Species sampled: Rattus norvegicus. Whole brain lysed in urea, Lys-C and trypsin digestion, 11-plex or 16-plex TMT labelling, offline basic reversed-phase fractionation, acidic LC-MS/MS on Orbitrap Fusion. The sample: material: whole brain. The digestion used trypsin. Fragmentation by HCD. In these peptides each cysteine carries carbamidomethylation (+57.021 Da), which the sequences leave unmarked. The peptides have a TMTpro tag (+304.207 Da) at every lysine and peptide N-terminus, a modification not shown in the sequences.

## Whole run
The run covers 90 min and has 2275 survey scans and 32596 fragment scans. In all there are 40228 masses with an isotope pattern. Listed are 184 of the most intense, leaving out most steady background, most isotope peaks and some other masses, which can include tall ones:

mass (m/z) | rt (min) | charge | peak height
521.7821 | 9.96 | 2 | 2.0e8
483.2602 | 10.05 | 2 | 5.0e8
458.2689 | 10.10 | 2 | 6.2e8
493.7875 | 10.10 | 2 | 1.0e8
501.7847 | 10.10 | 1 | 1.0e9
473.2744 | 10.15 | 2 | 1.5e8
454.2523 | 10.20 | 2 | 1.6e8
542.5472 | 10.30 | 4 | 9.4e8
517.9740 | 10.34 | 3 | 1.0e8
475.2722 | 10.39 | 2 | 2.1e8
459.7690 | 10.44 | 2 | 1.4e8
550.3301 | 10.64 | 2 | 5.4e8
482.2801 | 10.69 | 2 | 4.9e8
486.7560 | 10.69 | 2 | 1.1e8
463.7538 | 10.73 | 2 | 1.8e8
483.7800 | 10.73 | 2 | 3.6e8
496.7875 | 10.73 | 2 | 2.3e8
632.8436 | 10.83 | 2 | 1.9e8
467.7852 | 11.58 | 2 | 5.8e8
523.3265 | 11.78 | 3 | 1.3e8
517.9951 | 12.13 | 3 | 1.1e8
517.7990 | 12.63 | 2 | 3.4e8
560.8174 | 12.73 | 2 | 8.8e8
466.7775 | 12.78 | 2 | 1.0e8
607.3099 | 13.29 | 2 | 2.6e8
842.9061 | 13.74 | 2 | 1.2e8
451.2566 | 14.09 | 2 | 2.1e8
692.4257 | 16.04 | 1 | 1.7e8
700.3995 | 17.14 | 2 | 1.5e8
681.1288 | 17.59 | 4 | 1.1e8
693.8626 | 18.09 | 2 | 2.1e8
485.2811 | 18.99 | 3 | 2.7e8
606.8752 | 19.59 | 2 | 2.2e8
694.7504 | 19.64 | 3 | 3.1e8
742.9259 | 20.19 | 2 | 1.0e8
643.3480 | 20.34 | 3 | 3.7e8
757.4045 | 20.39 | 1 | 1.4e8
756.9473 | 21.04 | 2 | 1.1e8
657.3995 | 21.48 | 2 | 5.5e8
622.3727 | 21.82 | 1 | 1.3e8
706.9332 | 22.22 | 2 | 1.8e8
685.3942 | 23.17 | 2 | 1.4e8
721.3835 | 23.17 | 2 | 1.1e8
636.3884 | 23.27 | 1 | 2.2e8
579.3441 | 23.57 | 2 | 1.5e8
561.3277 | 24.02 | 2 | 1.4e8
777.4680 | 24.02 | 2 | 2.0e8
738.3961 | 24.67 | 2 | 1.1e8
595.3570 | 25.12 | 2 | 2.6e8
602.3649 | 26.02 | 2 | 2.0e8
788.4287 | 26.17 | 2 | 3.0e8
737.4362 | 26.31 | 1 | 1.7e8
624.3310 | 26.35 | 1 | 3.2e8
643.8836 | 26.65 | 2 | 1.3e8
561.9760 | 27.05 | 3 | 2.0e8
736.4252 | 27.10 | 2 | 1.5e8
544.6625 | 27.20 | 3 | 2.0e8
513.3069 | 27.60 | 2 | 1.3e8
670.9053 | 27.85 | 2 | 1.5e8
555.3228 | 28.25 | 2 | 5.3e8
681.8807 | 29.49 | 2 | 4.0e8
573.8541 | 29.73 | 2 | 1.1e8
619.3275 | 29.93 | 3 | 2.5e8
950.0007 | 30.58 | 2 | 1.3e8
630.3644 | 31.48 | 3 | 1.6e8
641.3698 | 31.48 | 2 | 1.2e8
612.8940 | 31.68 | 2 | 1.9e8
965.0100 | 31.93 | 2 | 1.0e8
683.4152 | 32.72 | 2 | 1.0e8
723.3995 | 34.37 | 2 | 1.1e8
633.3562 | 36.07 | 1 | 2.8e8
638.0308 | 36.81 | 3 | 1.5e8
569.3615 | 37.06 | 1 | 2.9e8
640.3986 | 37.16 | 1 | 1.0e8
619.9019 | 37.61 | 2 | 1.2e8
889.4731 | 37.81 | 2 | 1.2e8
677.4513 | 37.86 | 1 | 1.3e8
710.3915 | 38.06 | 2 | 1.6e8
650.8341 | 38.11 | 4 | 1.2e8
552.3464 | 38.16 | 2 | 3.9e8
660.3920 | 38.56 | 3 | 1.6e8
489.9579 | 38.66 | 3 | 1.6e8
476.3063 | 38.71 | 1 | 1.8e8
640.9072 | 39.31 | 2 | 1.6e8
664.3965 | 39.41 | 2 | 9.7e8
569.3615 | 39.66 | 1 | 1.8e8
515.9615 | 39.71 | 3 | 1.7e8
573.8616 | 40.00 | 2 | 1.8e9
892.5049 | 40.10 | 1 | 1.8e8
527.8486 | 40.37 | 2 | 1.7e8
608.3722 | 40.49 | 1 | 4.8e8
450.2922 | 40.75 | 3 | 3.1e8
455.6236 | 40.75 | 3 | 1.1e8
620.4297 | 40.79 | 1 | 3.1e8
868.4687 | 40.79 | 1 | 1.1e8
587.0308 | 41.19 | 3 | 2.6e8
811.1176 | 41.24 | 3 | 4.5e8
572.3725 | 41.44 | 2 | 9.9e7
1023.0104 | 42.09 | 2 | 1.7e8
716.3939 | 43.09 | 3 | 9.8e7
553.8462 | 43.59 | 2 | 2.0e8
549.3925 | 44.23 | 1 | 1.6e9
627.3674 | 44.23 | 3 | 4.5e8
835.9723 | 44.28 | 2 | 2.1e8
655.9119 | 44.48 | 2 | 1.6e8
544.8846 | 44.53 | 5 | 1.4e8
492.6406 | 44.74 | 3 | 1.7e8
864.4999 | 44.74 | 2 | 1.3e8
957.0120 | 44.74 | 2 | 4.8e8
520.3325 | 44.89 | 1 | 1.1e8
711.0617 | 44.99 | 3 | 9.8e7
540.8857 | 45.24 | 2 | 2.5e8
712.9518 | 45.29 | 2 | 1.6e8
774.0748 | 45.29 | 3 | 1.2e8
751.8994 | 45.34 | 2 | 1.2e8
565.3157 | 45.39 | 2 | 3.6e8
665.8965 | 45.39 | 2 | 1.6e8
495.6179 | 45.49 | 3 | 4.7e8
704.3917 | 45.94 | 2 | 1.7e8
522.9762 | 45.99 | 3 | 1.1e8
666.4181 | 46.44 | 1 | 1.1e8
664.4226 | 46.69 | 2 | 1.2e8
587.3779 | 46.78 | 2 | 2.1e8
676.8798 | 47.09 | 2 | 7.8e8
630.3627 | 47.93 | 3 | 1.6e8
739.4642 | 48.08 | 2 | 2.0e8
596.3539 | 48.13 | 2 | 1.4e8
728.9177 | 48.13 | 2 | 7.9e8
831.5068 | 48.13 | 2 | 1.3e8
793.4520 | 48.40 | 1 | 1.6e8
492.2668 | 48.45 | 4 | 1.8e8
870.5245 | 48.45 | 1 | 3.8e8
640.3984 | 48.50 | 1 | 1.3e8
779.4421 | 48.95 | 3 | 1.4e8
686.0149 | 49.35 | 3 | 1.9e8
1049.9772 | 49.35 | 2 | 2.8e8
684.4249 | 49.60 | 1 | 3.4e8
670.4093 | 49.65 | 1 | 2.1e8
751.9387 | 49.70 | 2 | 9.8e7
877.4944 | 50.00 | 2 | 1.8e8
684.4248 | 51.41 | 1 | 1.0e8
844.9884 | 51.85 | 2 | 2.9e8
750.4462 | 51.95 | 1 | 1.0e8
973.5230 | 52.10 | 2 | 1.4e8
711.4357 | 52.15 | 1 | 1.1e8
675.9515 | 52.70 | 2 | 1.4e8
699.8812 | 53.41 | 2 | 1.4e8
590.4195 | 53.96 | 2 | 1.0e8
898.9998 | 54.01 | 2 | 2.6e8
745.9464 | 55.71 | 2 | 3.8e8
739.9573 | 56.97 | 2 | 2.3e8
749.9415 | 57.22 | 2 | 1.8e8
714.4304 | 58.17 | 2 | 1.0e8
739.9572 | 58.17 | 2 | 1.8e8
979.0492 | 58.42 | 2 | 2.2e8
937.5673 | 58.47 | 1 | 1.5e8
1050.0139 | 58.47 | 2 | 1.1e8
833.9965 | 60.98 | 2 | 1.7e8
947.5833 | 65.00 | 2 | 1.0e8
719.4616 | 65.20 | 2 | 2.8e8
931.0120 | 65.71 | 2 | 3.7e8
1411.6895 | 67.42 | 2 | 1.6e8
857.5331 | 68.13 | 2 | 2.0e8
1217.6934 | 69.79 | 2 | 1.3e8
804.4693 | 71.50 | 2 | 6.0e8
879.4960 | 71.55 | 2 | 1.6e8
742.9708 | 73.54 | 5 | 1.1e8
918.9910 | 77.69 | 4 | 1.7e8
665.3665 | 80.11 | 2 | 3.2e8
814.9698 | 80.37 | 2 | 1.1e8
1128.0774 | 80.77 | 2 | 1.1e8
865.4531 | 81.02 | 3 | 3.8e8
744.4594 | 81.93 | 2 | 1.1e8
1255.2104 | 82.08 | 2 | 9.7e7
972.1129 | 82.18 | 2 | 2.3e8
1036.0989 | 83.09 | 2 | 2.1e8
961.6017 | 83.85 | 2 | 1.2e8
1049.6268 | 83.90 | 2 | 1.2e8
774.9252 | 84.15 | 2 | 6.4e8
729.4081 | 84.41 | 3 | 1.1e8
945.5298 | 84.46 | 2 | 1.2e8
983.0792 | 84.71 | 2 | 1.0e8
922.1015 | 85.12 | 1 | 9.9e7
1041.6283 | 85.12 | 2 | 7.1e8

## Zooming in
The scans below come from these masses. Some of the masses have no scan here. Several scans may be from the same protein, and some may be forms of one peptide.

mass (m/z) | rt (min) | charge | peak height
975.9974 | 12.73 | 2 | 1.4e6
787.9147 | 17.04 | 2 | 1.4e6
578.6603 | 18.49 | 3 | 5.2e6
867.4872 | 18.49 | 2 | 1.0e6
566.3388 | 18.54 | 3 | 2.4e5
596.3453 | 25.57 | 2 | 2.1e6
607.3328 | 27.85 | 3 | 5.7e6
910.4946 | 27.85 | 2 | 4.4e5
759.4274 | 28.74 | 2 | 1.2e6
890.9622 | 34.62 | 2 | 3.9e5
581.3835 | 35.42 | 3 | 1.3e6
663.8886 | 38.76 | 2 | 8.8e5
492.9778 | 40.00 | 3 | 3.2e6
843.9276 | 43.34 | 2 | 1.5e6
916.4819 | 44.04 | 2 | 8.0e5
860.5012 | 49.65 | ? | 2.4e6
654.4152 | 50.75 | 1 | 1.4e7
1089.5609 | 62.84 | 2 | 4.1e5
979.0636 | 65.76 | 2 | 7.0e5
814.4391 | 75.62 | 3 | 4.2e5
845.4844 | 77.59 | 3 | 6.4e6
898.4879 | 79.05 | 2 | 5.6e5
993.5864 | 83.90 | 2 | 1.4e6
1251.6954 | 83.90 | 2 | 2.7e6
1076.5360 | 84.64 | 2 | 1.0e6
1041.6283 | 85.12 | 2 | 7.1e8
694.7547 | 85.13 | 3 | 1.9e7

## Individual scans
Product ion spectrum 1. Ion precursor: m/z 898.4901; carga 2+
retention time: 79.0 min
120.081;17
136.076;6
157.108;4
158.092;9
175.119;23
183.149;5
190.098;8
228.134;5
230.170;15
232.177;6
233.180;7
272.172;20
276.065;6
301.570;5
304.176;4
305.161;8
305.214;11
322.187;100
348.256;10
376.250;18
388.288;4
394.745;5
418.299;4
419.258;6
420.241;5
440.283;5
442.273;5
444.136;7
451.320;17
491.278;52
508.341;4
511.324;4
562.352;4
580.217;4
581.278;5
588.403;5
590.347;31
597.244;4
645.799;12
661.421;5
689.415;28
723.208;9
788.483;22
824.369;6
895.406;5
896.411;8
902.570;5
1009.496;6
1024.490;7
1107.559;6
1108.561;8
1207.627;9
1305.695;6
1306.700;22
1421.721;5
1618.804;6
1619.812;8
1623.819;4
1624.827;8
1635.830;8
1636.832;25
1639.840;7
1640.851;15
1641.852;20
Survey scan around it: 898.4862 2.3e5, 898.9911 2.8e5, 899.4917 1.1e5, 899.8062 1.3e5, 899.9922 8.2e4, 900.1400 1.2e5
Top hit: ADVVVLAGAVCDFR
Chance of being right: 99%
Not ruled out: none
Source protein: 2-hydroxyacyl-CoA lyase 2 (Ilvbl, A6K931)
Peak annotations: 175.119 -> y(1)+; 322.187 -> y(2)+; 597.244 -> y(4)+; 824.369 -> y(7)+; 895.406 -> y(8)+; 1107.559 -> y(10)+; 1305.695 -> y(12)+; 376.250 -> b(1)+; 491.278 -> b(2)+; 590.347 -> b(3)+; 689.415 -> b(4)+; 788.483 -> b(5)+; 157.108 -> y(1)-H2O+; 158.092 -> y(1)-NH3+; 304.176 -> y(2)-H2O+; 305.161 -> y(2)-NH3+; 580.217 -> y(4)-NH3+; 348.256 -> a(1)+; 562.352 -> a(3)+; 661.421 -> a(4)+; 228.134 -> GAV internal; 276.065 -> CD internal; 120.081 -> immonium F; 305.214 -> cleaved tag; 1108.561 -> y(10)+ iso1

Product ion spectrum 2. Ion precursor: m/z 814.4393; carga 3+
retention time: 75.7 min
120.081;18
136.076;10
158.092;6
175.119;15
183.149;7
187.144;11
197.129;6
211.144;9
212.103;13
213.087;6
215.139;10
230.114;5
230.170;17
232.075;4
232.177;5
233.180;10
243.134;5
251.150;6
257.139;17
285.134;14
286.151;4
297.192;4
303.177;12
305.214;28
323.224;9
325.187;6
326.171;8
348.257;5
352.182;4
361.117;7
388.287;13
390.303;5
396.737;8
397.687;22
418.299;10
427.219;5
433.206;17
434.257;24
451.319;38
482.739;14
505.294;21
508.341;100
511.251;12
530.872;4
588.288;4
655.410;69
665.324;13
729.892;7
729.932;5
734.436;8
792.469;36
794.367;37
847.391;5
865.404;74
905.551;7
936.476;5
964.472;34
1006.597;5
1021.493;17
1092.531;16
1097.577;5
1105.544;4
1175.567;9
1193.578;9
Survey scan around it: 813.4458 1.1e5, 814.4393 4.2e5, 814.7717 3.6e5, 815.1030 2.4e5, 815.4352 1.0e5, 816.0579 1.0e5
Top hit: EACEAVGATLETLHFGK
Chance of being right: 99%
Not ruled out: none
Source protein: mitogen-activated protein kinase kinase kinase (Map3k5, A0A8I6AEL0)
Peak annotations: 451.319 -> y(1)+; 508.341 -> y(2)+; 655.410 -> y(3)+; 792.469 -> y(4)+; 396.737 -> y(4)++; 905.551 -> y(5)+; 1006.597 -> y(6)+; 434.257 -> b(1)+; 505.294 -> b(2)+; 665.324 -> b(3)+; 794.367 -> b(4)+; 865.404 -> b(5)+; 964.472 -> b(6)+; 1021.493 -> b(7)+; 1092.531 -> b(8)+; 1193.578 -> b(9)+; 847.391 -> b(5)-H2O+; 1175.567 -> b(9)-H2O+; 936.476 -> a(6)+; 187.144 -> TL-CO internal; 197.129 -> TL-H2O internal; 212.103 -> GAT-H2O internal; 215.139 -> TL internal; 230.114 -> GAT internal; 232.075 -> AC internal; 243.134 -> LE internal; 251.150 -> LH internal; 257.139 -> HF-CO internal; 285.134 -> HF internal; 361.117 -> ACE internal; 120.081 -> immonium F; 305.214 -> cleaved tag

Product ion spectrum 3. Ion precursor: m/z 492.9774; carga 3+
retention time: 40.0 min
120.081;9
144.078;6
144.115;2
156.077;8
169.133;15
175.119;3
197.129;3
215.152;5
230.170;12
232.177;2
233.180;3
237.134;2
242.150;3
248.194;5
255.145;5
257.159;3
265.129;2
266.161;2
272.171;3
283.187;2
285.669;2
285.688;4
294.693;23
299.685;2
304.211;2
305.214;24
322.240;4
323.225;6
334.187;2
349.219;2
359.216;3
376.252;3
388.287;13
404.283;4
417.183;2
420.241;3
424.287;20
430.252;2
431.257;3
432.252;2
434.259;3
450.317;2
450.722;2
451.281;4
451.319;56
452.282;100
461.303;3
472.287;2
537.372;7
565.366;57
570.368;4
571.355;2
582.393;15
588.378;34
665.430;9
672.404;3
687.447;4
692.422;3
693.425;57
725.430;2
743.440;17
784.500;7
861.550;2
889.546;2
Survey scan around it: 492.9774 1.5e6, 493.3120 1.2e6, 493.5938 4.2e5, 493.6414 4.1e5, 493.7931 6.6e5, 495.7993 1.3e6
Top hit: FLQPVHK
Chance of being right: 99%
Not ruled out: none
Source protein: Protein transport protein SEC23 (Sec23b, A0A8I5ZKS5)
Peak annotations: 451.319 -> y(1)+; 588.378 -> y(2)+; 294.693 -> y(2)++; 687.447 -> y(3)+; 784.500 -> y(4)+; 452.282 -> b(1)+; 565.366 -> b(2)+; 693.425 -> b(3)+; 889.546 -> b(5)+; 570.368 -> y(2)-H2O+; 571.355 -> y(2)-NH3+; 424.287 -> a(1)+; 537.372 -> a(2)+; 665.430 -> a(3)+; 861.550 -> a(5)+; 169.133 -> PV-CO internal; 197.129 -> PV internal; 237.134 -> VH internal; 242.150 -> LQ internal; 334.187 -> PVH internal; 120.081 -> immonium F; 305.214 -> cleaved tag

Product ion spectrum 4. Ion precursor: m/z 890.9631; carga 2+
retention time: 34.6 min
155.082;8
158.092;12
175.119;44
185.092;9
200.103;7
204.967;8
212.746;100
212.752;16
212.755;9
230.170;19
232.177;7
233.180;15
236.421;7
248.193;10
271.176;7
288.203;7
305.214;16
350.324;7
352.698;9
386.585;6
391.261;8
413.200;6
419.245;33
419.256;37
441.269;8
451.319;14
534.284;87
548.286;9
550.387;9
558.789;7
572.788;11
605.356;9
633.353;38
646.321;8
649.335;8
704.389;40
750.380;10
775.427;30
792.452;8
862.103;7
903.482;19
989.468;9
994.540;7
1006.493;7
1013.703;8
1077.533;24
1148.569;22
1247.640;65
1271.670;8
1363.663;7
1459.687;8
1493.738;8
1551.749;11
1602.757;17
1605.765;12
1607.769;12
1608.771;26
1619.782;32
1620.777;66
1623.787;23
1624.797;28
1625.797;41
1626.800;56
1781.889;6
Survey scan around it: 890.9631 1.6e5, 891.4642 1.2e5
Top hit: NDVAAQQTTEMLR
Chance of being right: 99%
Not ruled out: none
Source protein: RanBP-type and C3HC4-type zinc finger-containing protein 1 (Rbck1, Q62921)
Peak annotations: 175.119 -> y(1)+; 288.203 -> y(2)+; 419.245 -> y(3)+; 548.286 -> y(4)+; 649.335 -> y(5)+; 750.380 -> y(6)+; 1006.493 -> y(8)+; 1077.533 -> y(9)+; 1148.569 -> y(10)+; 1247.640 -> y(11)+; 419.256 -> b(1)+; 534.284 -> b(2)+; 633.353 -> b(3)+; 704.389 -> b(4)+; 775.427 -> b(5)+; 903.482 -> b(6)+; 158.092 -> y(1)-NH3+; 271.176 -> y(2)-NH3+; 989.468 -> y(8)-NH3+; 391.261 -> a(1)+; 605.356 -> a(3)+; 200.103 -> AQ internal; 305.214 -> cleaved tag

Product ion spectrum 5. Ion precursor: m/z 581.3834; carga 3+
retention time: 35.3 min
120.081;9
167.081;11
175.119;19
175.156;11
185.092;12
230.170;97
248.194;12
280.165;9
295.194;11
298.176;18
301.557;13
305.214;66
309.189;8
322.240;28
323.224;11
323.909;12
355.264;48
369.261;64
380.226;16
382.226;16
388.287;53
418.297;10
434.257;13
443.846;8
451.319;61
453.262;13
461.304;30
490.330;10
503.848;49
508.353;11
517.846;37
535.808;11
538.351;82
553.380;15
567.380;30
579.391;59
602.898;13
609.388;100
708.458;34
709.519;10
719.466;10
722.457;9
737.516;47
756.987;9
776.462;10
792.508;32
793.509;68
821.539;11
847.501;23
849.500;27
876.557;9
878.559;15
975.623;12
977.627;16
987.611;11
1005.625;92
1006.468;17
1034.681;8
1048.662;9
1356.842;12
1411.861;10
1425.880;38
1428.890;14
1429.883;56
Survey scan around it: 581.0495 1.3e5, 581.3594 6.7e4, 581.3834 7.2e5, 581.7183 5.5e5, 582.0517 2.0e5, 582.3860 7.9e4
Top hit: KPSLVASK
Chance of being right: 99%
Not ruled out: none
Source protein: cAMP-regulated phosphoprotein 19 (Arpp19, Q712U5)
Peak annotations: 451.319 -> y(1)+; 538.351 -> y(2)+; 609.388 -> y(3)+; 708.458 -> y(4)+; 821.539 -> y(5)+; 1005.625 -> y(7)+; 737.516 -> b(1)+; 369.261 -> b(1)++; 461.304 -> b(3)++; 1034.681 -> b(4)+; 517.846 -> b(4)++; 567.380 -> b(5)++; 602.898 -> b(6)++; 987.611 -> y(7)-H2O+; 709.519 -> a(1)+; 280.165 -> PSL-H2O internal; 298.176 -> PSL internal; 305.214 -> cleaved tag

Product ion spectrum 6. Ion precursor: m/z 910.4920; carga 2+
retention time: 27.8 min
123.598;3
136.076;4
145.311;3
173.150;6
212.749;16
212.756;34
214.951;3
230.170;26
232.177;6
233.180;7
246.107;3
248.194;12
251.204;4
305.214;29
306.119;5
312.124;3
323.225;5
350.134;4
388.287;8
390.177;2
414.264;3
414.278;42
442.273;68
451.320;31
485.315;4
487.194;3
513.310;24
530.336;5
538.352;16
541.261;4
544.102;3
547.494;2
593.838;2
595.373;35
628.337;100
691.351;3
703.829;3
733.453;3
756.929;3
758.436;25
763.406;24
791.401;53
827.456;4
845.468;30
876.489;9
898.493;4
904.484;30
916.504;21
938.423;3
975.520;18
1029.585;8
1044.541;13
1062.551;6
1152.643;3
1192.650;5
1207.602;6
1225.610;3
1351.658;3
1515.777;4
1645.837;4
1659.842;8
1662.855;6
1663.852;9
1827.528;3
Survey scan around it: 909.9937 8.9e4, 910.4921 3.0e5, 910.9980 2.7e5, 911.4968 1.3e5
Top hit: HADYIASYGSK
Chance of being right: 99%
Not ruled out: none
Source protein: Geranylgeranyl transferase type-2 subunit beta (Rabggtb, Q08603)
Peak annotations: 451.320 -> y(1)+; 538.352 -> y(2)+; 595.373 -> y(3)+; 758.436 -> y(4)+; 845.468 -> y(5)+; 916.504 -> y(6)+; 1029.585 -> y(7)+; 1192.650 -> y(8)+; 442.273 -> b(1)+; 513.310 -> b(2)+; 628.337 -> b(3)+; 791.401 -> b(4)+; 904.484 -> b(5)+; 975.520 -> b(6)+; 1062.551 -> b(7)+; 1225.610 -> b(8)+; 827.456 -> y(5)-H2O+; 898.493 -> y(6)-H2O+; 1044.541 -> b(7)-H2O+; 1207.602 -> b(8)-H2O+; 1351.658 -> b(10)-H2O+; 414.278 -> a(1)+; 485.315 -> a(2)+; 763.406 -> a(4)+; 876.489 -> a(5)+; 350.134 -> ADY internal; 136.076 -> immonium Y; 305.214 -> cleaved tag

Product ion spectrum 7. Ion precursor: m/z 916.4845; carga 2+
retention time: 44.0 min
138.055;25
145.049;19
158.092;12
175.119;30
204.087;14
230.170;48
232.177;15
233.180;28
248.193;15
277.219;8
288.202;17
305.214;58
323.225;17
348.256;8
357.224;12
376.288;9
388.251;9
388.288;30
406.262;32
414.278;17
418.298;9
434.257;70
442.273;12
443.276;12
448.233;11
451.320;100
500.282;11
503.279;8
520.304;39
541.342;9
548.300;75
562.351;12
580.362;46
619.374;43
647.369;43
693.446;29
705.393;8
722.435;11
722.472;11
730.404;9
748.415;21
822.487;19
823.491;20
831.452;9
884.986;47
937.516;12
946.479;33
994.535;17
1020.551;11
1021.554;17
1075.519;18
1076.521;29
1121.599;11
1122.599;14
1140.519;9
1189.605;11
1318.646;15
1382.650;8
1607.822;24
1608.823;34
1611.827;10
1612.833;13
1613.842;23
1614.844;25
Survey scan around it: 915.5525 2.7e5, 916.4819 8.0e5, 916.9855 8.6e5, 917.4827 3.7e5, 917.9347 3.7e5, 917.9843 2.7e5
Top hit: ENVTM[Oxidation]DEIEK
Chance of being right: 99%
Not ruled out: none
Source protein: ATP-dependent translocase ABCB1 (Abcb1, P43245)
Peak annotations: 451.320 -> y(1)+; 580.362 -> y(2)+; 693.446 -> y(3)+; 822.487 -> y(4)+; 937.516 -> y(5)+; 434.257 -> b(1)+; 548.300 -> b(2)+; 647.369 -> b(3)+; 748.415 -> b(4)+; 562.351 -> y(2)-H2O+; 1020.551 -> y(6)-CH4SO+; 1121.599 -> y(7)-CH4SO+; 730.404 -> b(4)-H2O+; 831.452 -> b(5)-CH4SO+; 946.479 -> b(6)-CH4SO+; 1075.519 -> b(7)-CH4SO+; 406.262 -> a(1)+; 520.304 -> a(2)+; 619.374 -> a(3)+; 305.214 -> cleaved tag; 823.491 -> y(4)+ iso1; 1122.599 -> y(7)-CH4SO+ iso1

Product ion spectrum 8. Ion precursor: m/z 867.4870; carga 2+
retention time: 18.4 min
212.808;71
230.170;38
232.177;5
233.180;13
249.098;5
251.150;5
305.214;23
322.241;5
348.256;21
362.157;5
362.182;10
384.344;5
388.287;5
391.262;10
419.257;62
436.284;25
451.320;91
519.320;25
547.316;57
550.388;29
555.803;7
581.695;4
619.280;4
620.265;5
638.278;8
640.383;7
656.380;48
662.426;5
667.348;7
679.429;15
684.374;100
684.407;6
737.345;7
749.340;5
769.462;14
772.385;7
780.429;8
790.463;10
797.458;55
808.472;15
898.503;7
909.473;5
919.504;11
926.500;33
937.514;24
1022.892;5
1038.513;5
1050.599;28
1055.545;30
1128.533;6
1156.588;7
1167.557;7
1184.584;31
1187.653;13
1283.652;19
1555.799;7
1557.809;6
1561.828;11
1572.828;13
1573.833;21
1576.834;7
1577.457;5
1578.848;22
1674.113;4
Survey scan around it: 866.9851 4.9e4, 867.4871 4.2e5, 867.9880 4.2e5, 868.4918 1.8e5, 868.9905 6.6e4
Top hit: NQHLEEEVK
Chance of being right: 99%
Not ruled out: none
Source protein: Serine/threonine-protein kinase MRCK alpha (Cdc42bpa, O54874)
Peak annotations: 451.320 -> y(1)+; 550.388 -> y(2)+; 679.429 -> y(3)+; 808.472 -> y(4)+; 937.514 -> y(5)+; 1050.599 -> y(6)+; 1187.653 -> y(7)+; 419.257 -> b(1)+; 547.316 -> b(2)+; 684.374 -> b(3)+; 797.458 -> b(4)+; 926.500 -> b(5)+; 1055.545 -> b(6)+; 1184.584 -> b(7)+; 1283.652 -> b(8)+; 790.463 -> y(4)-H2O+; 919.504 -> y(5)-H2O+; 667.348 -> b(3)-NH3+; 780.429 -> b(4)-NH3+; 909.473 -> b(5)-NH3+; 1038.513 -> b(6)-NH3+; 1167.557 -> b(7)-NH3+; 391.262 -> a(1)+; 519.320 -> a(2)+; 656.380 -> a(3)+; 769.462 -> a(4)+; 898.503 -> a(5)+; 1156.588 -> a(7)+; 251.150 -> HL internal; 305.214 -> cleaved tag

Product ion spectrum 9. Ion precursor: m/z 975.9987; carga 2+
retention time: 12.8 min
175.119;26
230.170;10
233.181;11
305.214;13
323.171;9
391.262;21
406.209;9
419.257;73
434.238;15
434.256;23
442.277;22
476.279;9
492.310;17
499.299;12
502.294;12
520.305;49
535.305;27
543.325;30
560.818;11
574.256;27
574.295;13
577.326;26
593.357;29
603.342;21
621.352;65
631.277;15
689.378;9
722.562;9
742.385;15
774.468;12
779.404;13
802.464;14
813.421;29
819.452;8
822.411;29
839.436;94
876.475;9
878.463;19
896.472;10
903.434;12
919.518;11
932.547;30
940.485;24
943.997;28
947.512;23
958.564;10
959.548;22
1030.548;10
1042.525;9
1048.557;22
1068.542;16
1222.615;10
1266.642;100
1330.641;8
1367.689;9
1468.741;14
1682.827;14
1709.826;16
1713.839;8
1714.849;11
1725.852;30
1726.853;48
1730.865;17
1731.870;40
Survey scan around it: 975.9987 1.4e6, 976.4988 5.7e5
Top hit: NTTPTGATPPAGM[Oxidation]ASTR
Chance of being right: 99%
Not ruled out: none
Source protein: Microtubule-associated protein (Map4, A0A8I5ZRQ1)
Peak annotations: 175.119 -> y(1)+; 434.238 -> y(4)+; 903.434 -> y(9)+; 1330.641 -> y(14)+; 419.257 -> b(1)+; 520.305 -> b(2)+; 621.352 -> b(3)+; 819.452 -> b(5)+; 876.475 -> b(6)+; 947.512 -> b(7)+; 1048.557 -> b(8)+; 574.295 -> y(6)-CH4SO+; 742.385 -> y(8)-CH4SO+; 839.436 -> y(9)-CH4SO+; 940.485 -> y(10)-CH4SO+; 1068.542 -> y(12)-CH4SO+; 1266.642 -> y(14)-CH4SO+; 1367.689 -> y(15)-CH4SO+; 1468.741 -> y(16)-CH4SO+; 502.294 -> b(2)-H2O+; 603.342 -> b(3)-H2O+; 1030.548 -> b(8)-H2O+; 391.262 -> a(1)+; 492.310 -> a(2)+; 593.357 -> a(3)+; 919.518 -> a(7)+; 943.997 -> parent-CH4SO++; 323.171 -> PPAG internal; 305.214 -> cleaved tag

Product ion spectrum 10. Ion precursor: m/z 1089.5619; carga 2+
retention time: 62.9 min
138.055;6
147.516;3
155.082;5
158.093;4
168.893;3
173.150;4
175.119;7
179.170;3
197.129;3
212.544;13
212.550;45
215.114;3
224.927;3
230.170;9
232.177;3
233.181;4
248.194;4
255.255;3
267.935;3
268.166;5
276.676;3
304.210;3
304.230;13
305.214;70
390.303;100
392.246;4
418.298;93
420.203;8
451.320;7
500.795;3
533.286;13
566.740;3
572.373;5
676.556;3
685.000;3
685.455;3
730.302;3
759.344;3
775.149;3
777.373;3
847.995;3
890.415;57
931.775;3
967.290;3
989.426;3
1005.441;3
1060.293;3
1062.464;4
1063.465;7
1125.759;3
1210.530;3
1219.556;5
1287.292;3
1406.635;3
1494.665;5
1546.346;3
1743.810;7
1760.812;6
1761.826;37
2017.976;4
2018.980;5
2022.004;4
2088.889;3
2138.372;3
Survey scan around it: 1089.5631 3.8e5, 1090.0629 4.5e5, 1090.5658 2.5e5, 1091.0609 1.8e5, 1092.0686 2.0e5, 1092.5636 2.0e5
Top hit: IPGISSTGVGDGGNELGMGR
Chance of being right: 99%
Not ruled out: none
Source protein: D-glutamate cyclase, mitochondrial (Dglucy, D4A9W3)
Peak annotations: 175.119 -> y(1)+; 420.203 -> y(4)+; 533.286 -> y(5)+; 890.415 -> y(9)+; 1005.441 -> y(10)+; 1062.464 -> y(11)+; 1406.635 -> y(15)+; 1760.812 -> y(19)+; 418.298 -> b(1)+; 572.373 -> b(3)+; 685.455 -> b(4)+; 158.093 -> y(1)-NH3+; 215.114 -> y(2)-NH3+; 759.344 -> y(7)-NH3+; 1743.810 -> y(19)-NH3+; 390.303 -> a(1)+; 155.082 -> PG internal; 268.166 -> PGI internal; 305.214 -> cleaved tag

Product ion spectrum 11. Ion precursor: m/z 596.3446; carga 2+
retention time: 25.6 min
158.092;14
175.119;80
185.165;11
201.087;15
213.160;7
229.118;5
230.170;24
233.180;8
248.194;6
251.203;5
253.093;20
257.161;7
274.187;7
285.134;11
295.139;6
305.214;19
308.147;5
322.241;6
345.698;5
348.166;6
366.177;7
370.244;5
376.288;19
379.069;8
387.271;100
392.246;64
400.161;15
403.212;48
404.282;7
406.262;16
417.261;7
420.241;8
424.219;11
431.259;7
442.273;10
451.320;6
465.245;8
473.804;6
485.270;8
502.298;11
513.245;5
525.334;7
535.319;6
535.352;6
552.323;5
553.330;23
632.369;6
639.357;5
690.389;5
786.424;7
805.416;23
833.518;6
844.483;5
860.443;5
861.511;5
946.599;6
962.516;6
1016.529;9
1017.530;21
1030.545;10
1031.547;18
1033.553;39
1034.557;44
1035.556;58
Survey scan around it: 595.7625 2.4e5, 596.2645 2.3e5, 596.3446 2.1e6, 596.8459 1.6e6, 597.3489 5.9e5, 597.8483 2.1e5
Top hit: TFHDLVR
Chance of being right: 99%
Not ruled out: none
Source protein: Ras-related protein M-Ras (Mras, P97538)
Peak annotations: 175.119 -> y(1)+; 274.187 -> y(2)+; 387.271 -> y(3)+; 502.298 -> y(4)+; 639.357 -> y(5)+; 786.424 -> y(6)+; 406.262 -> b(1)+; 553.330 -> b(2)+; 690.389 -> b(3)+; 805.416 -> b(4)+; 403.212 -> b(4)++; 158.092 -> y(1)-NH3+; 257.161 -> y(2)-NH3+; 370.244 -> y(3)-NH3+; 485.270 -> y(4)-NH3+; 535.319 -> b(2)-H2O+; 525.334 -> a(2)+; 366.177 -> HDL internal; 400.161 -> FHD internal; 465.245 -> HDLV internal; 513.245 -> FHDL internal; 305.214 -> cleaved tag

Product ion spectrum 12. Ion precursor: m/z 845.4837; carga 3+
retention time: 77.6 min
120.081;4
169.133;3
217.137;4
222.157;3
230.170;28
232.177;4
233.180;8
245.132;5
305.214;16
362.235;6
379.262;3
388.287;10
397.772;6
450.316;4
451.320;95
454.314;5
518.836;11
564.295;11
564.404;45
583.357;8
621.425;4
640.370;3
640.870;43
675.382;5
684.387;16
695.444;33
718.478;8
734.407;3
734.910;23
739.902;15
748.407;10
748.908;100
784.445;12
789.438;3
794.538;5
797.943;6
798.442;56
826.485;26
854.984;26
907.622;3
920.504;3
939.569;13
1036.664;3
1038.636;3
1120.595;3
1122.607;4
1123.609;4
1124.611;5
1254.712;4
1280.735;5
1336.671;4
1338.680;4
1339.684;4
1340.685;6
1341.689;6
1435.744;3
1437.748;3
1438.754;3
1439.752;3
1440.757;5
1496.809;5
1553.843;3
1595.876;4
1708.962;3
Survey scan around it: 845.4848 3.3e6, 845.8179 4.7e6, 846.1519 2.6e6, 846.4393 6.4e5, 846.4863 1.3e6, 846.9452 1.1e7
Top hit: GKIEEDSEVLMMIK
Chance of being right: 99%
Not ruled out: none
Source protein: Protein CutA (Cuta, Q6MGD0)
Peak annotations: 451.320 -> y(1)+; 564.404 -> y(2)+; 695.444 -> y(3)+; 826.485 -> y(4)+; 939.569 -> y(5)+; 1038.636 -> y(6)+; 1254.712 -> y(8)+; 362.235 -> b(1)+; 794.538 -> b(2)+; 397.772 -> b(2)++; 907.622 -> b(3)+; 454.314 -> b(3)++; 1036.664 -> b(4)+; 518.836 -> b(4)++; 583.357 -> b(5)++; 1280.735 -> b(6)+; 640.870 -> b(6)++; 684.387 -> b(7)++; 1496.809 -> b(8)+; 748.908 -> b(8)++; 1595.876 -> b(9)+; 798.442 -> b(9)++; 1708.962 -> b(10)+; 854.984 -> b(10)++; 920.504 -> b(11)++; 675.382 -> b(7)-H2O++; 739.902 -> b(8)-H2O++; 789.438 -> b(9)-H2O++; 217.137 -> LM-CO internal; 245.132 -> LM internal; 305.214 -> cleaved tag

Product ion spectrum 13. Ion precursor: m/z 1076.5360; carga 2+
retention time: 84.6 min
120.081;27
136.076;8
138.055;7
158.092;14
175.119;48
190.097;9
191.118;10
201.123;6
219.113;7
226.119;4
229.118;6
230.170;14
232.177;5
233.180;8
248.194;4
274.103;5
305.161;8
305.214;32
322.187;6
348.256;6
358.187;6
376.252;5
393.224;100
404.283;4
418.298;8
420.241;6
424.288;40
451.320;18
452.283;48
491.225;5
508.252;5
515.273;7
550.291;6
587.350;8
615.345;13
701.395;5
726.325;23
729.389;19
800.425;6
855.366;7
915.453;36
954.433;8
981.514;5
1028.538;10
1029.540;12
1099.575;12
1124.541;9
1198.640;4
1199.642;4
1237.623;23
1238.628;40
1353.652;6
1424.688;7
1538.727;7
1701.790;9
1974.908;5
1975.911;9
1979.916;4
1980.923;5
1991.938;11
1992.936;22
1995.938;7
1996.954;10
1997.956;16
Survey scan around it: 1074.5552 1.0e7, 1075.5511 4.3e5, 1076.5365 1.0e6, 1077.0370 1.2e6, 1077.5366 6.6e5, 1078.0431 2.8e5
Top hit: FYNADIAVVEMSDAFR
Chance of being right: 99%
Not ruled out: none
Source protein: mitogen-activated protein kinase kinase kinase (Map3k5, A0A8I6AEL0)
Peak annotations: 175.119 -> y(1)+; 322.187 -> y(2)+; 393.224 -> y(3)+; 508.252 -> y(4)+; 726.325 -> y(6)+; 855.366 -> y(7)+; 954.433 -> y(8)+; 1124.541 -> y(10)+; 1237.623 -> y(11)+; 452.283 -> b(1)+; 615.345 -> b(2)+; 729.389 -> b(3)+; 800.425 -> b(4)+; 915.453 -> b(5)+; 1028.538 -> b(6)+; 1099.575 -> b(7)+; 1198.640 -> b(8)+; 158.092 -> y(1)-NH3+; 305.161 -> y(2)-NH3+; 491.225 -> y(4)-NH3+; 424.288 -> a(1)+; 587.350 -> a(2)+; 701.395 -> a(3)+; 191.118 -> AF-CO internal; 201.123 -> DI-CO internal; 219.113 -> AF internal; 229.118 -> DI internal; 274.103 -> SDA internal; 120.081 -> immonium F; 136.076 -> immonium Y; 305.214 -> cleaved tag; 1029.540 -> b(6)+ iso1; 1199.642 -> b(8)+ iso1

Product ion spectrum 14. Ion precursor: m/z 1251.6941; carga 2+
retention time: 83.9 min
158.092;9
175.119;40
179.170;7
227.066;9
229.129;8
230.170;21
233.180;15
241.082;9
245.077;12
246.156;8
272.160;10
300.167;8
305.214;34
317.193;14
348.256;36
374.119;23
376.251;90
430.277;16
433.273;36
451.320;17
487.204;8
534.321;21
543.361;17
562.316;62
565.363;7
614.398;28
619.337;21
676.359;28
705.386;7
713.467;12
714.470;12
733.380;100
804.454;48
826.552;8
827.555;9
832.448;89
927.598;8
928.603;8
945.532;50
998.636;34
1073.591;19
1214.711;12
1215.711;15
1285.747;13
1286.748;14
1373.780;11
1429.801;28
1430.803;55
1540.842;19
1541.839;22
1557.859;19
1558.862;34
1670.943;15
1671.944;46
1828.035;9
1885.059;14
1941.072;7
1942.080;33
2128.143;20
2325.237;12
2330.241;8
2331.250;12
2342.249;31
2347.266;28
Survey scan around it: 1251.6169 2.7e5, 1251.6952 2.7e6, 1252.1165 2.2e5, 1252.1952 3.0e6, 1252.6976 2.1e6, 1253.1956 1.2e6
Top hit: AGEGGGVIQGSASEATLVALLAAR
Chance of being right: 99%
Not ruled out: none
Source protein: Aromatic-L-amino-acid decarboxylase (Ddc, P14173)
Peak annotations: 175.119 -> y(1)+; 246.156 -> y(2)+; 317.193 -> y(3)+; 430.277 -> y(4)+; 543.361 -> y(5)+; 614.398 -> y(6)+; 713.467 -> y(7)+; 826.552 -> y(8)+; 927.598 -> y(9)+; 998.636 -> y(10)+; 1214.711 -> y(12)+; 1285.747 -> y(13)+; 1429.801 -> y(15)+; 1557.859 -> y(16)+; 1670.943 -> y(17)+; 1941.072 -> y(21)+; 376.251 -> b(1)+; 433.273 -> b(2)+; 562.316 -> b(3)+; 619.337 -> b(4)+; 676.359 -> b(5)+; 733.380 -> b(6)+; 832.448 -> b(7)+; 945.532 -> b(8)+; 1073.591 -> b(9)+; 158.092 -> y(1)-NH3+; 229.129 -> y(2)-NH3+; 300.167 -> y(3)-NH3+; 1540.842 -> y(16)-NH3+; 348.256 -> a(1)+; 534.321 -> a(3)+; 705.386 -> a(6)+; 804.454 -> a(7)+; 305.214 -> cleaved tag; 928.603 -> y(9)+ iso1; 1215.711 -> y(12)+ iso1; 1286.748 -> y(13)+ iso1; 1541.839 -> y(16)-NH3+ iso1; 1558.862 -> y(16)+ iso1

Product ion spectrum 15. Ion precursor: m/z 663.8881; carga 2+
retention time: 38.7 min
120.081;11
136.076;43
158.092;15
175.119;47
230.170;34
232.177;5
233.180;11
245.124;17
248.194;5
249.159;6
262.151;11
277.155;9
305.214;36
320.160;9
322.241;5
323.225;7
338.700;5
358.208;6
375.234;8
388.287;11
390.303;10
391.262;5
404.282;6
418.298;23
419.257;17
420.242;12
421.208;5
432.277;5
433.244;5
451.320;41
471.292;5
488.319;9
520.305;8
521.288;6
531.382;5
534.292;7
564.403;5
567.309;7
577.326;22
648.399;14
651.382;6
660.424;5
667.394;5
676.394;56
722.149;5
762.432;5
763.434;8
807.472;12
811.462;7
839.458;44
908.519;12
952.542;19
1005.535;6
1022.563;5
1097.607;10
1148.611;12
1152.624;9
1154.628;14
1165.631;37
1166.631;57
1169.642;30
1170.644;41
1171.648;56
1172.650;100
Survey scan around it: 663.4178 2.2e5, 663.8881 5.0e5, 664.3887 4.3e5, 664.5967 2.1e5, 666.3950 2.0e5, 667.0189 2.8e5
Top hit: NTGVYLISR
Chance of being right: 99%
Not ruled out: none
Source protein: 2-hydroxyacylsphingosine 1-beta-galactosyltransferase (Ugt8, Q09426)
Peak annotations: 175.119 -> y(1)+; 262.151 -> y(2)+; 375.234 -> y(3)+; 488.319 -> y(4)+; 651.382 -> y(5)+; 807.472 -> y(7)+; 908.519 -> y(8)+; 419.257 -> b(1)+; 520.305 -> b(2)+; 577.326 -> b(3)+; 676.394 -> b(4)+; 839.458 -> b(5)+; 952.542 -> b(6)+; 158.092 -> y(1)-NH3+; 245.124 -> y(2)-NH3+; 358.208 -> y(3)-NH3+; 471.292 -> y(4)-NH3+; 391.262 -> a(1)+; 648.399 -> a(4)+; 811.462 -> a(5)+; 320.160 -> GVY internal; 421.208 -> TGVY internal; 433.244 -> GVYL internal; 136.076 -> immonium Y; 305.214 -> cleaved tag

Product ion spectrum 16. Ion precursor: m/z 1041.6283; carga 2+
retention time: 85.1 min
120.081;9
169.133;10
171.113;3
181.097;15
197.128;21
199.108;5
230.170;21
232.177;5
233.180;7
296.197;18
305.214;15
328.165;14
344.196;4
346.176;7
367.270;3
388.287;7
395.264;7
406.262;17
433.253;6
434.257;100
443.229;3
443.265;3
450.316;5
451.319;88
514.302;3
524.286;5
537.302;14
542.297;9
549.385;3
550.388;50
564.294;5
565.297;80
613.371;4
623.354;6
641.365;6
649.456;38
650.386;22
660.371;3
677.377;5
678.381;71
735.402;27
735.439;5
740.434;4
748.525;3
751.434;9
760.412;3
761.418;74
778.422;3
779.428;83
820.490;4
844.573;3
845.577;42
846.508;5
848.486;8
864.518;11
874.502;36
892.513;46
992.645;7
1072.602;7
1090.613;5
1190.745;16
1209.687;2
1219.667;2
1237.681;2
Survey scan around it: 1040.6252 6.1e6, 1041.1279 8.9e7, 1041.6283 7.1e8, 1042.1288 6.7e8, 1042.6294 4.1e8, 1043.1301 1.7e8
Top hit: EMLTLPTFPVVVK
Chance of being right: 99%
Not ruled out: none
Source protein: Synapsin-2 (Syn2, Q63537)
Peak annotations: 451.319 -> y(1)+; 550.388 -> y(2)+; 649.456 -> y(3)+; 748.525 -> y(4)+; 845.577 -> y(5)+; 992.645 -> y(6)+; 1190.745 -> y(8)+; 434.257 -> b(1)+; 565.297 -> b(2)+; 678.381 -> b(3)+; 779.428 -> b(4)+; 892.513 -> b(5)+; 1090.613 -> b(7)+; 1237.681 -> b(8)+; 660.371 -> b(3)-H2O+; 761.418 -> b(4)-H2O+; 874.502 -> b(5)-H2O+; 1072.602 -> b(7)-H2O+; 1219.667 -> b(8)-H2O+; 406.262 -> a(1)+; 537.302 -> a(2)+; 650.386 -> a(3)+; 751.434 -> a(4)+; 864.518 -> a(5)+; 1209.687 -> a(8)+; 169.133 -> PV-CO internal; 171.113 -> PT-CO internal; 181.097 -> PT-H2O internal; 197.128 -> PV internal; 199.108 -> PT internal; 296.197 -> PVV internal; 328.165 -> PTF-H2O internal; 344.196 -> FPV internal; 346.176 -> PTF internal; 395.264 -> PVVV internal; 443.229 -> PTFP internal; 443.265 -> FPVV internal; 542.297 -> PTFPV internal; 641.365 -> PTFPVV internal; 120.081 -> immonium F; 305.214 -> cleaved tag

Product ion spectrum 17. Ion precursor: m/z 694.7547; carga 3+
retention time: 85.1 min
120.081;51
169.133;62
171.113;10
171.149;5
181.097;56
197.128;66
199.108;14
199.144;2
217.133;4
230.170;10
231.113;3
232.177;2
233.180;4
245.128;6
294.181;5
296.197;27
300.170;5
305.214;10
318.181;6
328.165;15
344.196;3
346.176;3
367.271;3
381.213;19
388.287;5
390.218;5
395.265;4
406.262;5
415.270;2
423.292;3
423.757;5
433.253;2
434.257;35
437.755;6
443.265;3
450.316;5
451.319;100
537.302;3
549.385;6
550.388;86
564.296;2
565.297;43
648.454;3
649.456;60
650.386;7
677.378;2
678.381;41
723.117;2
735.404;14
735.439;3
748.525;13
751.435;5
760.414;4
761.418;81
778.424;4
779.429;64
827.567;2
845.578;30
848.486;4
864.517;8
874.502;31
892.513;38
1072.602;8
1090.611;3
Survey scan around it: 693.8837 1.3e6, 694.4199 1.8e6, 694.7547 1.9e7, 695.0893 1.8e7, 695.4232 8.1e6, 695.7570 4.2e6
The same neutral mass as scan 16, at another charge and at about the same time. The peaks in common include that scan's b(4)+, b(5)+, b(7)+, y(1)+, y(2)+, y(3)+, y(4)+ and y(5)+.
Top hit: EMLTLPTFPVVVK
Chance of being right: 99%
Not ruled out: none
Source protein: Synapsin-2 (Syn2, Q63537)
Peak annotations: 451.319 -> y(1)+; 550.388 -> y(2)+; 649.456 -> y(3)+; 748.525 -> y(4)+; 845.578 -> y(5)+; 423.292 -> y(5)++; 434.257 -> b(1)+; 565.297 -> b(2)+; 678.381 -> b(3)+; 779.429 -> b(4)+; 892.513 -> b(5)+; 1090.611 -> b(7)+; 761.418 -> b(4)-H2O+; 874.502 -> b(5)-H2O+; 1072.602 -> b(7)-H2O+; 406.262 -> a(1)+; 537.302 -> a(2)+; 650.386 -> a(3)+; 751.435 -> a(4)+; 864.517 -> a(5)+; 169.133 -> PV-CO internal; 171.113 -> PT-CO internal; 171.149 -> VV-CO internal; 181.097 -> PT-H2O internal; 197.128 -> PV internal; 199.108 -> PT internal; 199.144 -> VV internal; 217.133 -> FP-CO internal; 245.128 -> FP internal; 296.197 -> PVV internal; 328.165 -> PTF-H2O internal; 344.196 -> FPV internal; 346.176 -> PTF internal; 395.265 -> PVVV internal; 443.265 -> FPVV internal; 120.081 -> immonium F; 305.214 -> cleaved tag

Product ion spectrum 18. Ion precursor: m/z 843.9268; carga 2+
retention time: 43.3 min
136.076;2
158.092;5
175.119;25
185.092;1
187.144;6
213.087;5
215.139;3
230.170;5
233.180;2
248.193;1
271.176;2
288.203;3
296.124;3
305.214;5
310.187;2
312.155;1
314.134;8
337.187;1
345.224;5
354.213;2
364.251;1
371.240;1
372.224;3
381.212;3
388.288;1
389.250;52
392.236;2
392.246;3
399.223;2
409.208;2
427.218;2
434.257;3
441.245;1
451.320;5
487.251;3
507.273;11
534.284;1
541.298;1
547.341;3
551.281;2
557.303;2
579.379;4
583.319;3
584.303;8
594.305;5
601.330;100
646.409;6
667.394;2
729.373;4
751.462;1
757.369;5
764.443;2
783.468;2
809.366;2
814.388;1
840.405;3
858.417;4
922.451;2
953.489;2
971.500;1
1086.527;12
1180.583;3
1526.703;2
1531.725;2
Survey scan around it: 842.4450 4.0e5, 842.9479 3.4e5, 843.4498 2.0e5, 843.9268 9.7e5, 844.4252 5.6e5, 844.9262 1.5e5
Top hit: SDSYTLDPDTLR
Chance of being right: 99%
Not ruled out: none
Source protein: RCR-type E3 ubiquitin transferase (Mycbp2, A0A8I6A2N3)
Peak annotations: 175.119 -> y(1)+; 288.203 -> y(2)+; 389.250 -> y(3)+; 601.330 -> y(5)+; 1180.583 -> y(10)+; 392.246 -> b(1)+; 507.273 -> b(2)+; 594.305 -> b(3)+; 757.369 -> b(4)+; 858.417 -> b(5)+; 971.500 -> b(6)+; 1086.527 -> b(7)+; 158.092 -> y(1)-NH3+; 271.176 -> y(2)-NH3+; 371.240 -> y(3)-H2O+; 372.224 -> y(3)-NH3+; 487.251 -> y(4)-NH3+; 583.319 -> y(5)-H2O+; 584.303 -> y(5)-NH3+; 840.405 -> b(5)-H2O+; 953.489 -> b(6)-H2O+; 364.251 -> a(1)+; 729.373 -> a(4)+; 185.092 -> DP-CO internal; 187.144 -> TL-CO internal; 213.087 -> DP internal; 215.139 -> TL internal; 296.124 -> PDT-H2O internal; 314.134 -> PDT internal; 427.218 -> TLDP internal; 136.076 -> immonium Y; 305.214 -> cleaved tag

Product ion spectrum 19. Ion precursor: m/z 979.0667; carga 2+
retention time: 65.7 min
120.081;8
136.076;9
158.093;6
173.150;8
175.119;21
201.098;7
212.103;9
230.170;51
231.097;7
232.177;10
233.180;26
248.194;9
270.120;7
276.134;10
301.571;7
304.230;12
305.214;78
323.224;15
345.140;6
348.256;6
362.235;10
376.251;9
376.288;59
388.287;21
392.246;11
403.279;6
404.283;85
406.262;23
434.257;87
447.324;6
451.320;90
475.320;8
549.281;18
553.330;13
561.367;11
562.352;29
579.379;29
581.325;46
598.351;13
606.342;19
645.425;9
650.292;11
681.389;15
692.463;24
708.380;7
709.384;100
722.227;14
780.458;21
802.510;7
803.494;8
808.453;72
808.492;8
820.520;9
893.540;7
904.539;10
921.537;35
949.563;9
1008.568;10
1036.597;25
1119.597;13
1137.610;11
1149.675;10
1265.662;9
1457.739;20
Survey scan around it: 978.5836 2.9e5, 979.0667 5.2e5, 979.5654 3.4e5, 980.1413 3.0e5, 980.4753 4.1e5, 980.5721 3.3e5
Top hit: EFQVISEQLQK
Chance of being right: 99%
Not ruled out: none
Source protein: Vasculin (Gpbp1, A6I5M9)
Peak annotations: 451.320 -> y(1)+; 579.379 -> y(2)+; 692.463 -> y(3)+; 820.520 -> y(4)+; 949.563 -> y(5)+; 1036.597 -> y(6)+; 1149.675 -> y(7)+; 434.257 -> b(1)+; 581.325 -> b(2)+; 709.384 -> b(3)+; 808.453 -> b(4)+; 921.537 -> b(5)+; 1008.568 -> b(6)+; 1137.610 -> b(7)+; 1265.662 -> b(8)+; 561.367 -> y(2)-H2O+; 562.352 -> y(2)-NH3+; 802.510 -> y(4)-H2O+; 803.494 -> y(4)-NH3+; 1119.597 -> b(7)-H2O+; 406.262 -> a(1)+; 553.330 -> a(2)+; 681.389 -> a(3)+; 780.458 -> a(4)+; 893.540 -> a(5)+; 276.134 -> FQ internal; 345.140 -> SEQ internal; 120.081 -> immonium F; 305.214 -> cleaved tag

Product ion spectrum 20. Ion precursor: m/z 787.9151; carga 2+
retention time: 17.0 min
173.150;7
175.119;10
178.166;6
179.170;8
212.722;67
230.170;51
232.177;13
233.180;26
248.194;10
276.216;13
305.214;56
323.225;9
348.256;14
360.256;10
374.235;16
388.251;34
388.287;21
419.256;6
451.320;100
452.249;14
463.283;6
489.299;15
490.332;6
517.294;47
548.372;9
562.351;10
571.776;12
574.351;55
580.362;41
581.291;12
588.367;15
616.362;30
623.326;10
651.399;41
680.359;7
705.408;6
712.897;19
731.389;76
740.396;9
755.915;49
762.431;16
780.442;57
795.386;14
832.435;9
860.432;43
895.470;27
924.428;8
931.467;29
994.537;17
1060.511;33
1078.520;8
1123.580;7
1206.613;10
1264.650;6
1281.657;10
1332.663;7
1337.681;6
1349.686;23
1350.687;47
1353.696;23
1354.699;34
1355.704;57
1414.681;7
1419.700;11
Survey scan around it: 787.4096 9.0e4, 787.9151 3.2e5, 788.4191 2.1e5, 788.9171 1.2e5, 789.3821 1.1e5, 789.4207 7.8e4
Top hit: M[Oxidation]EVDEAEK
Chance of being right: 99%
Not ruled out: none
Source protein: 26S proteasome non-ATPase regulatory subunit 1 (Psmd1, O88761)
Peak annotations: 451.320 -> y(1)+; 580.362 -> y(2)+; 651.399 -> y(3)+; 780.442 -> y(4)+; 895.470 -> y(5)+; 994.537 -> y(6)+; 1123.580 -> y(7)+; 452.249 -> b(1)+; 581.291 -> b(2)+; 680.359 -> b(3)+; 795.386 -> b(4)+; 924.428 -> b(5)+; 562.351 -> y(2)-H2O+; 762.431 -> y(4)-H2O+; 517.294 -> b(2)-CH4SO+; 616.362 -> b(3)-CH4SO+; 731.389 -> b(4)-CH4SO+; 860.432 -> b(5)-CH4SO+; 931.467 -> b(6)-CH4SO+; 1060.511 -> b(7)-CH4SO+; 755.915 -> parent-CH4SO++; 305.214 -> cleaved tag

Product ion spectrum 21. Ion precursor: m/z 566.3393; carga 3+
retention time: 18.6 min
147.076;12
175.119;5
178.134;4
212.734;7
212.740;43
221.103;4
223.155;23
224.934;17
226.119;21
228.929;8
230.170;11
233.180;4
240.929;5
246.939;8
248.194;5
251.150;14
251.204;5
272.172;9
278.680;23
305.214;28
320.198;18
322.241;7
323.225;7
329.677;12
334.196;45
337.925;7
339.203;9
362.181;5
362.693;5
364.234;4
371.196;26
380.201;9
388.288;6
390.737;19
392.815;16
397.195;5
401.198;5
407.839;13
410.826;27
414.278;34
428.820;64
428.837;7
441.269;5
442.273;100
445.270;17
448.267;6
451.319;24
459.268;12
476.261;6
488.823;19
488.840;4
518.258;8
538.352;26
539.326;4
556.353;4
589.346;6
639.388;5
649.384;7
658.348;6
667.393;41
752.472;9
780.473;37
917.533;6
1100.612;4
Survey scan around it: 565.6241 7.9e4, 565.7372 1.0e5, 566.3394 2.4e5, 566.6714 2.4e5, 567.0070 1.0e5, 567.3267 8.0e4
Top hit: HPQLHIESK
Chance of being right: 99%
Not ruled out: none
Source protein: non-specific serine/threonine protein kinase (Csnk1e, Q99PS2)
Peak annotations: 451.319 -> y(1)+; 538.352 -> y(2)+; 442.273 -> b(1)+; 539.326 -> b(2)+; 334.196 -> b(3)++; 780.473 -> b(4)+; 390.737 -> b(4)++; 917.533 -> b(5)+; 459.268 -> b(5)++; 649.384 -> y(3)-H2O+; 414.278 -> a(1)+; 639.388 -> a(3)+; 752.472 -> a(4)+; 339.203 -> PQL internal; 364.234 -> LHI internal; 476.261 -> PQLH internal; 589.346 -> PQLHI internal; 305.214 -> cleaved tag

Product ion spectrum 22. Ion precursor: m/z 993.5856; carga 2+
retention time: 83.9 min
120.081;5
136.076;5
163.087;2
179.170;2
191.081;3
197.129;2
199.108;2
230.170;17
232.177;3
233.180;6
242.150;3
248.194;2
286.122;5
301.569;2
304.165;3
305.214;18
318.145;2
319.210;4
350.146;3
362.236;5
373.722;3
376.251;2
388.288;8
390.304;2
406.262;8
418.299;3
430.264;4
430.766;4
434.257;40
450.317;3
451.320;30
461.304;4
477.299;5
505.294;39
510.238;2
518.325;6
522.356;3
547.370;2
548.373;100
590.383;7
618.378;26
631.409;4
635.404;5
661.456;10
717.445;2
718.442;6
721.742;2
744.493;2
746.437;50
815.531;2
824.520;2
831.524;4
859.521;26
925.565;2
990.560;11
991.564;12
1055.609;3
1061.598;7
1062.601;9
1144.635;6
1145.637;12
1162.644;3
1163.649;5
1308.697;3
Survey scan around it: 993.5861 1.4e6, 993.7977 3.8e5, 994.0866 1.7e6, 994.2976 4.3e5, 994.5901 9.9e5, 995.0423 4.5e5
Top hit: EALQLMATYLPK
Chance of being right: 99%
Not ruled out: none
Source protein: 26S proteasome non-ATPase regulatory subunit 1 (Psmd1, O88761)
Peak annotations: 451.320 -> y(1)+; 548.373 -> y(2)+; 661.456 -> y(3)+; 824.520 -> y(4)+; 925.565 -> y(5)+; 434.257 -> b(1)+; 505.294 -> b(2)+; 618.378 -> b(3)+; 746.437 -> b(4)+; 859.521 -> b(5)+; 990.560 -> b(6)+; 1061.598 -> b(7)+; 1162.644 -> b(8)+; 1144.635 -> b(8)-H2O+; 406.262 -> a(1)+; 477.299 -> a(2)+; 590.383 -> a(3)+; 718.442 -> a(4)+; 831.524 -> a(5)+; 242.150 -> LQ internal; 136.076 -> immonium Y; 305.214 -> cleaved tag; 991.564 -> b(6)+ iso1; 1062.601 -> b(7)+ iso1

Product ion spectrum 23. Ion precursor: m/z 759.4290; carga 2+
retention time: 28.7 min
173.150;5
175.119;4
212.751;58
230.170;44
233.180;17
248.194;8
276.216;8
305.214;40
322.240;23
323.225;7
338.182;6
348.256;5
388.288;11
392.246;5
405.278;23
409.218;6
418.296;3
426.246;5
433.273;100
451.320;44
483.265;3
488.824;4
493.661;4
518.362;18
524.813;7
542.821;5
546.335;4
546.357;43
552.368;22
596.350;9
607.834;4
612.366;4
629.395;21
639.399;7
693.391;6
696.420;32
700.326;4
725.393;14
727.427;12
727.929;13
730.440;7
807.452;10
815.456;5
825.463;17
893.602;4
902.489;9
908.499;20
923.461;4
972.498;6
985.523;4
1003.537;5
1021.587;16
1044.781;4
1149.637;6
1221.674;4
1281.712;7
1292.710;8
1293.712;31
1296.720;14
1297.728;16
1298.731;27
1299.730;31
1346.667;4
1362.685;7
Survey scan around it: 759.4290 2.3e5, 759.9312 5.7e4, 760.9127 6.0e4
Top hit: QLM[Oxidation]EGSTK
Chance of being right: 99%
Not ruled out: none
Source protein: 3-hydroxyisobutyryl-CoA hydrolase, mitochondrial (Hibch, Q5XIE6)
Peak annotations: 451.320 -> y(1)+; 552.368 -> y(2)+; 639.399 -> y(3)+; 696.420 -> y(4)+; 825.463 -> y(5)+; 972.498 -> y(6)+; 433.273 -> b(1)+; 546.357 -> b(2)+; 693.391 -> b(3)+; 807.452 -> y(5)-H2O+; 908.499 -> y(6)-CH4SO+; 1021.587 -> y(7)-CH4SO+; 629.395 -> b(3)-CH4SO+; 815.456 -> b(5)-CH4SO+; 902.489 -> b(6)-CH4SO+; 1003.537 -> b(7)-CH4SO+; 405.278 -> a(1)+; 518.362 -> a(2)+; 727.427 -> parent-CH4SO++; 305.214 -> cleaved tag; 727.929 -> parent-CH4SO++ iso1
Probable second peptide in the scan: SVSTDELGPPGR [z=2] - 175.119 -> y(1)+; 426.246 -> y(4)+; 483.265 -> y(5)+; 596.350 -> y(6)+; 725.393 -> y(7)+; 923.461 -> b(6)+

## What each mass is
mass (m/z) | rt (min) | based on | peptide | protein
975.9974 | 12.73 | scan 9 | NTTPTGATPPAGM[Oxidation]ASTR | Map4
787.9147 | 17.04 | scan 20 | M[Oxidation]EVDEAEK | Psmd1
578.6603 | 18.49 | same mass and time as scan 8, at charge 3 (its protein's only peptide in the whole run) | NQHLEEEVK | Cdc42bpa (rests on one peptide)
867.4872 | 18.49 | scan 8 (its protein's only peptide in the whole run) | NQHLEEEVK | Cdc42bpa (rests on one peptide)
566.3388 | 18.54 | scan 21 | HPQLHIESK | Csnk1e
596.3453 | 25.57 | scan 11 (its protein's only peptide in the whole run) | TFHDLVR | Mras (rests on one peptide)
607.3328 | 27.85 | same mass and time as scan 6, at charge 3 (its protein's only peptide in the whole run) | HADYIASYGSK | Rabggtb (rests on one peptide)
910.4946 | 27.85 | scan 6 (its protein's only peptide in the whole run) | HADYIASYGSK | Rabggtb (rests on one peptide)
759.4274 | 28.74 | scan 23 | QLM[Oxidation]EGSTK | Hibch
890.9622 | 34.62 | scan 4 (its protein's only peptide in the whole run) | NDVAAQQTTEMLR | Rbck1 (rests on one peptide)
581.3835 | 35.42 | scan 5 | KPSLVASK | Arpp19
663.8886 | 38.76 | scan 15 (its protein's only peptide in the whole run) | NTGVYLISR | Ugt8 (rests on one peptide)
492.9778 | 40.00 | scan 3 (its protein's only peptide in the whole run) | FLQPVHK | Sec23b (rests on one peptide)
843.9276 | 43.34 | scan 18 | SDSYTLDPDTLR | Mycbp2
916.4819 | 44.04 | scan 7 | ENVTM[Oxidation]DEIEK | Abcb1
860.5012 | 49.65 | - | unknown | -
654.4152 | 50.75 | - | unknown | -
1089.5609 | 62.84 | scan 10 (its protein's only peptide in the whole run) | IPGISSTGVGDGGNELGMGR | Dglucy (rests on one peptide)
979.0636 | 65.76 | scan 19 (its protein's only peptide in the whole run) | EFQVISEQLQK | Gpbp1 (rests on one peptide)
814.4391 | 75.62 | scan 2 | EACEAVGATLETLHFGK | Map3k5
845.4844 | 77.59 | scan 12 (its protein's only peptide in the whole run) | GKIEEDSEVLMMIK | Cuta (rests on one peptide)
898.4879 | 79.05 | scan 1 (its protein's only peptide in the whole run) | ADVVVLAGAVCDFR | Ilvbl (rests on one peptide)
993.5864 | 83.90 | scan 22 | EALQLMATYLPK | Psmd1
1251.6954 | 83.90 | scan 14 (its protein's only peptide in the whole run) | AGEGGGVIQGSASEATLVALLAAR | Ddc (rests on one peptide)
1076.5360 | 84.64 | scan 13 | FYNADIAVVEMSDAFR | Map3k5
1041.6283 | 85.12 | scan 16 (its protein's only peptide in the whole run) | EMLTLPTFPVVVK | Syn2 (rests on one peptide)
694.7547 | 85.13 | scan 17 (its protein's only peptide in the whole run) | EMLTLPTFPVVVK | Syn2 (rests on one peptide)

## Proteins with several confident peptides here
- Scans 2 and 13: 2 peptides of mitogen-activated protein kinase kinase kinase (Map3k5, A0A8I6AEL0). These scans cover residues 125-141 and 153-168 of its 1381 residues.
- Scans 20 and 22: 2 peptides of 26S proteasome non-ATPase regulatory subunit 1 (Psmd1, O88761). These scans cover residues 418-429 and 854-861 of its 953 residues.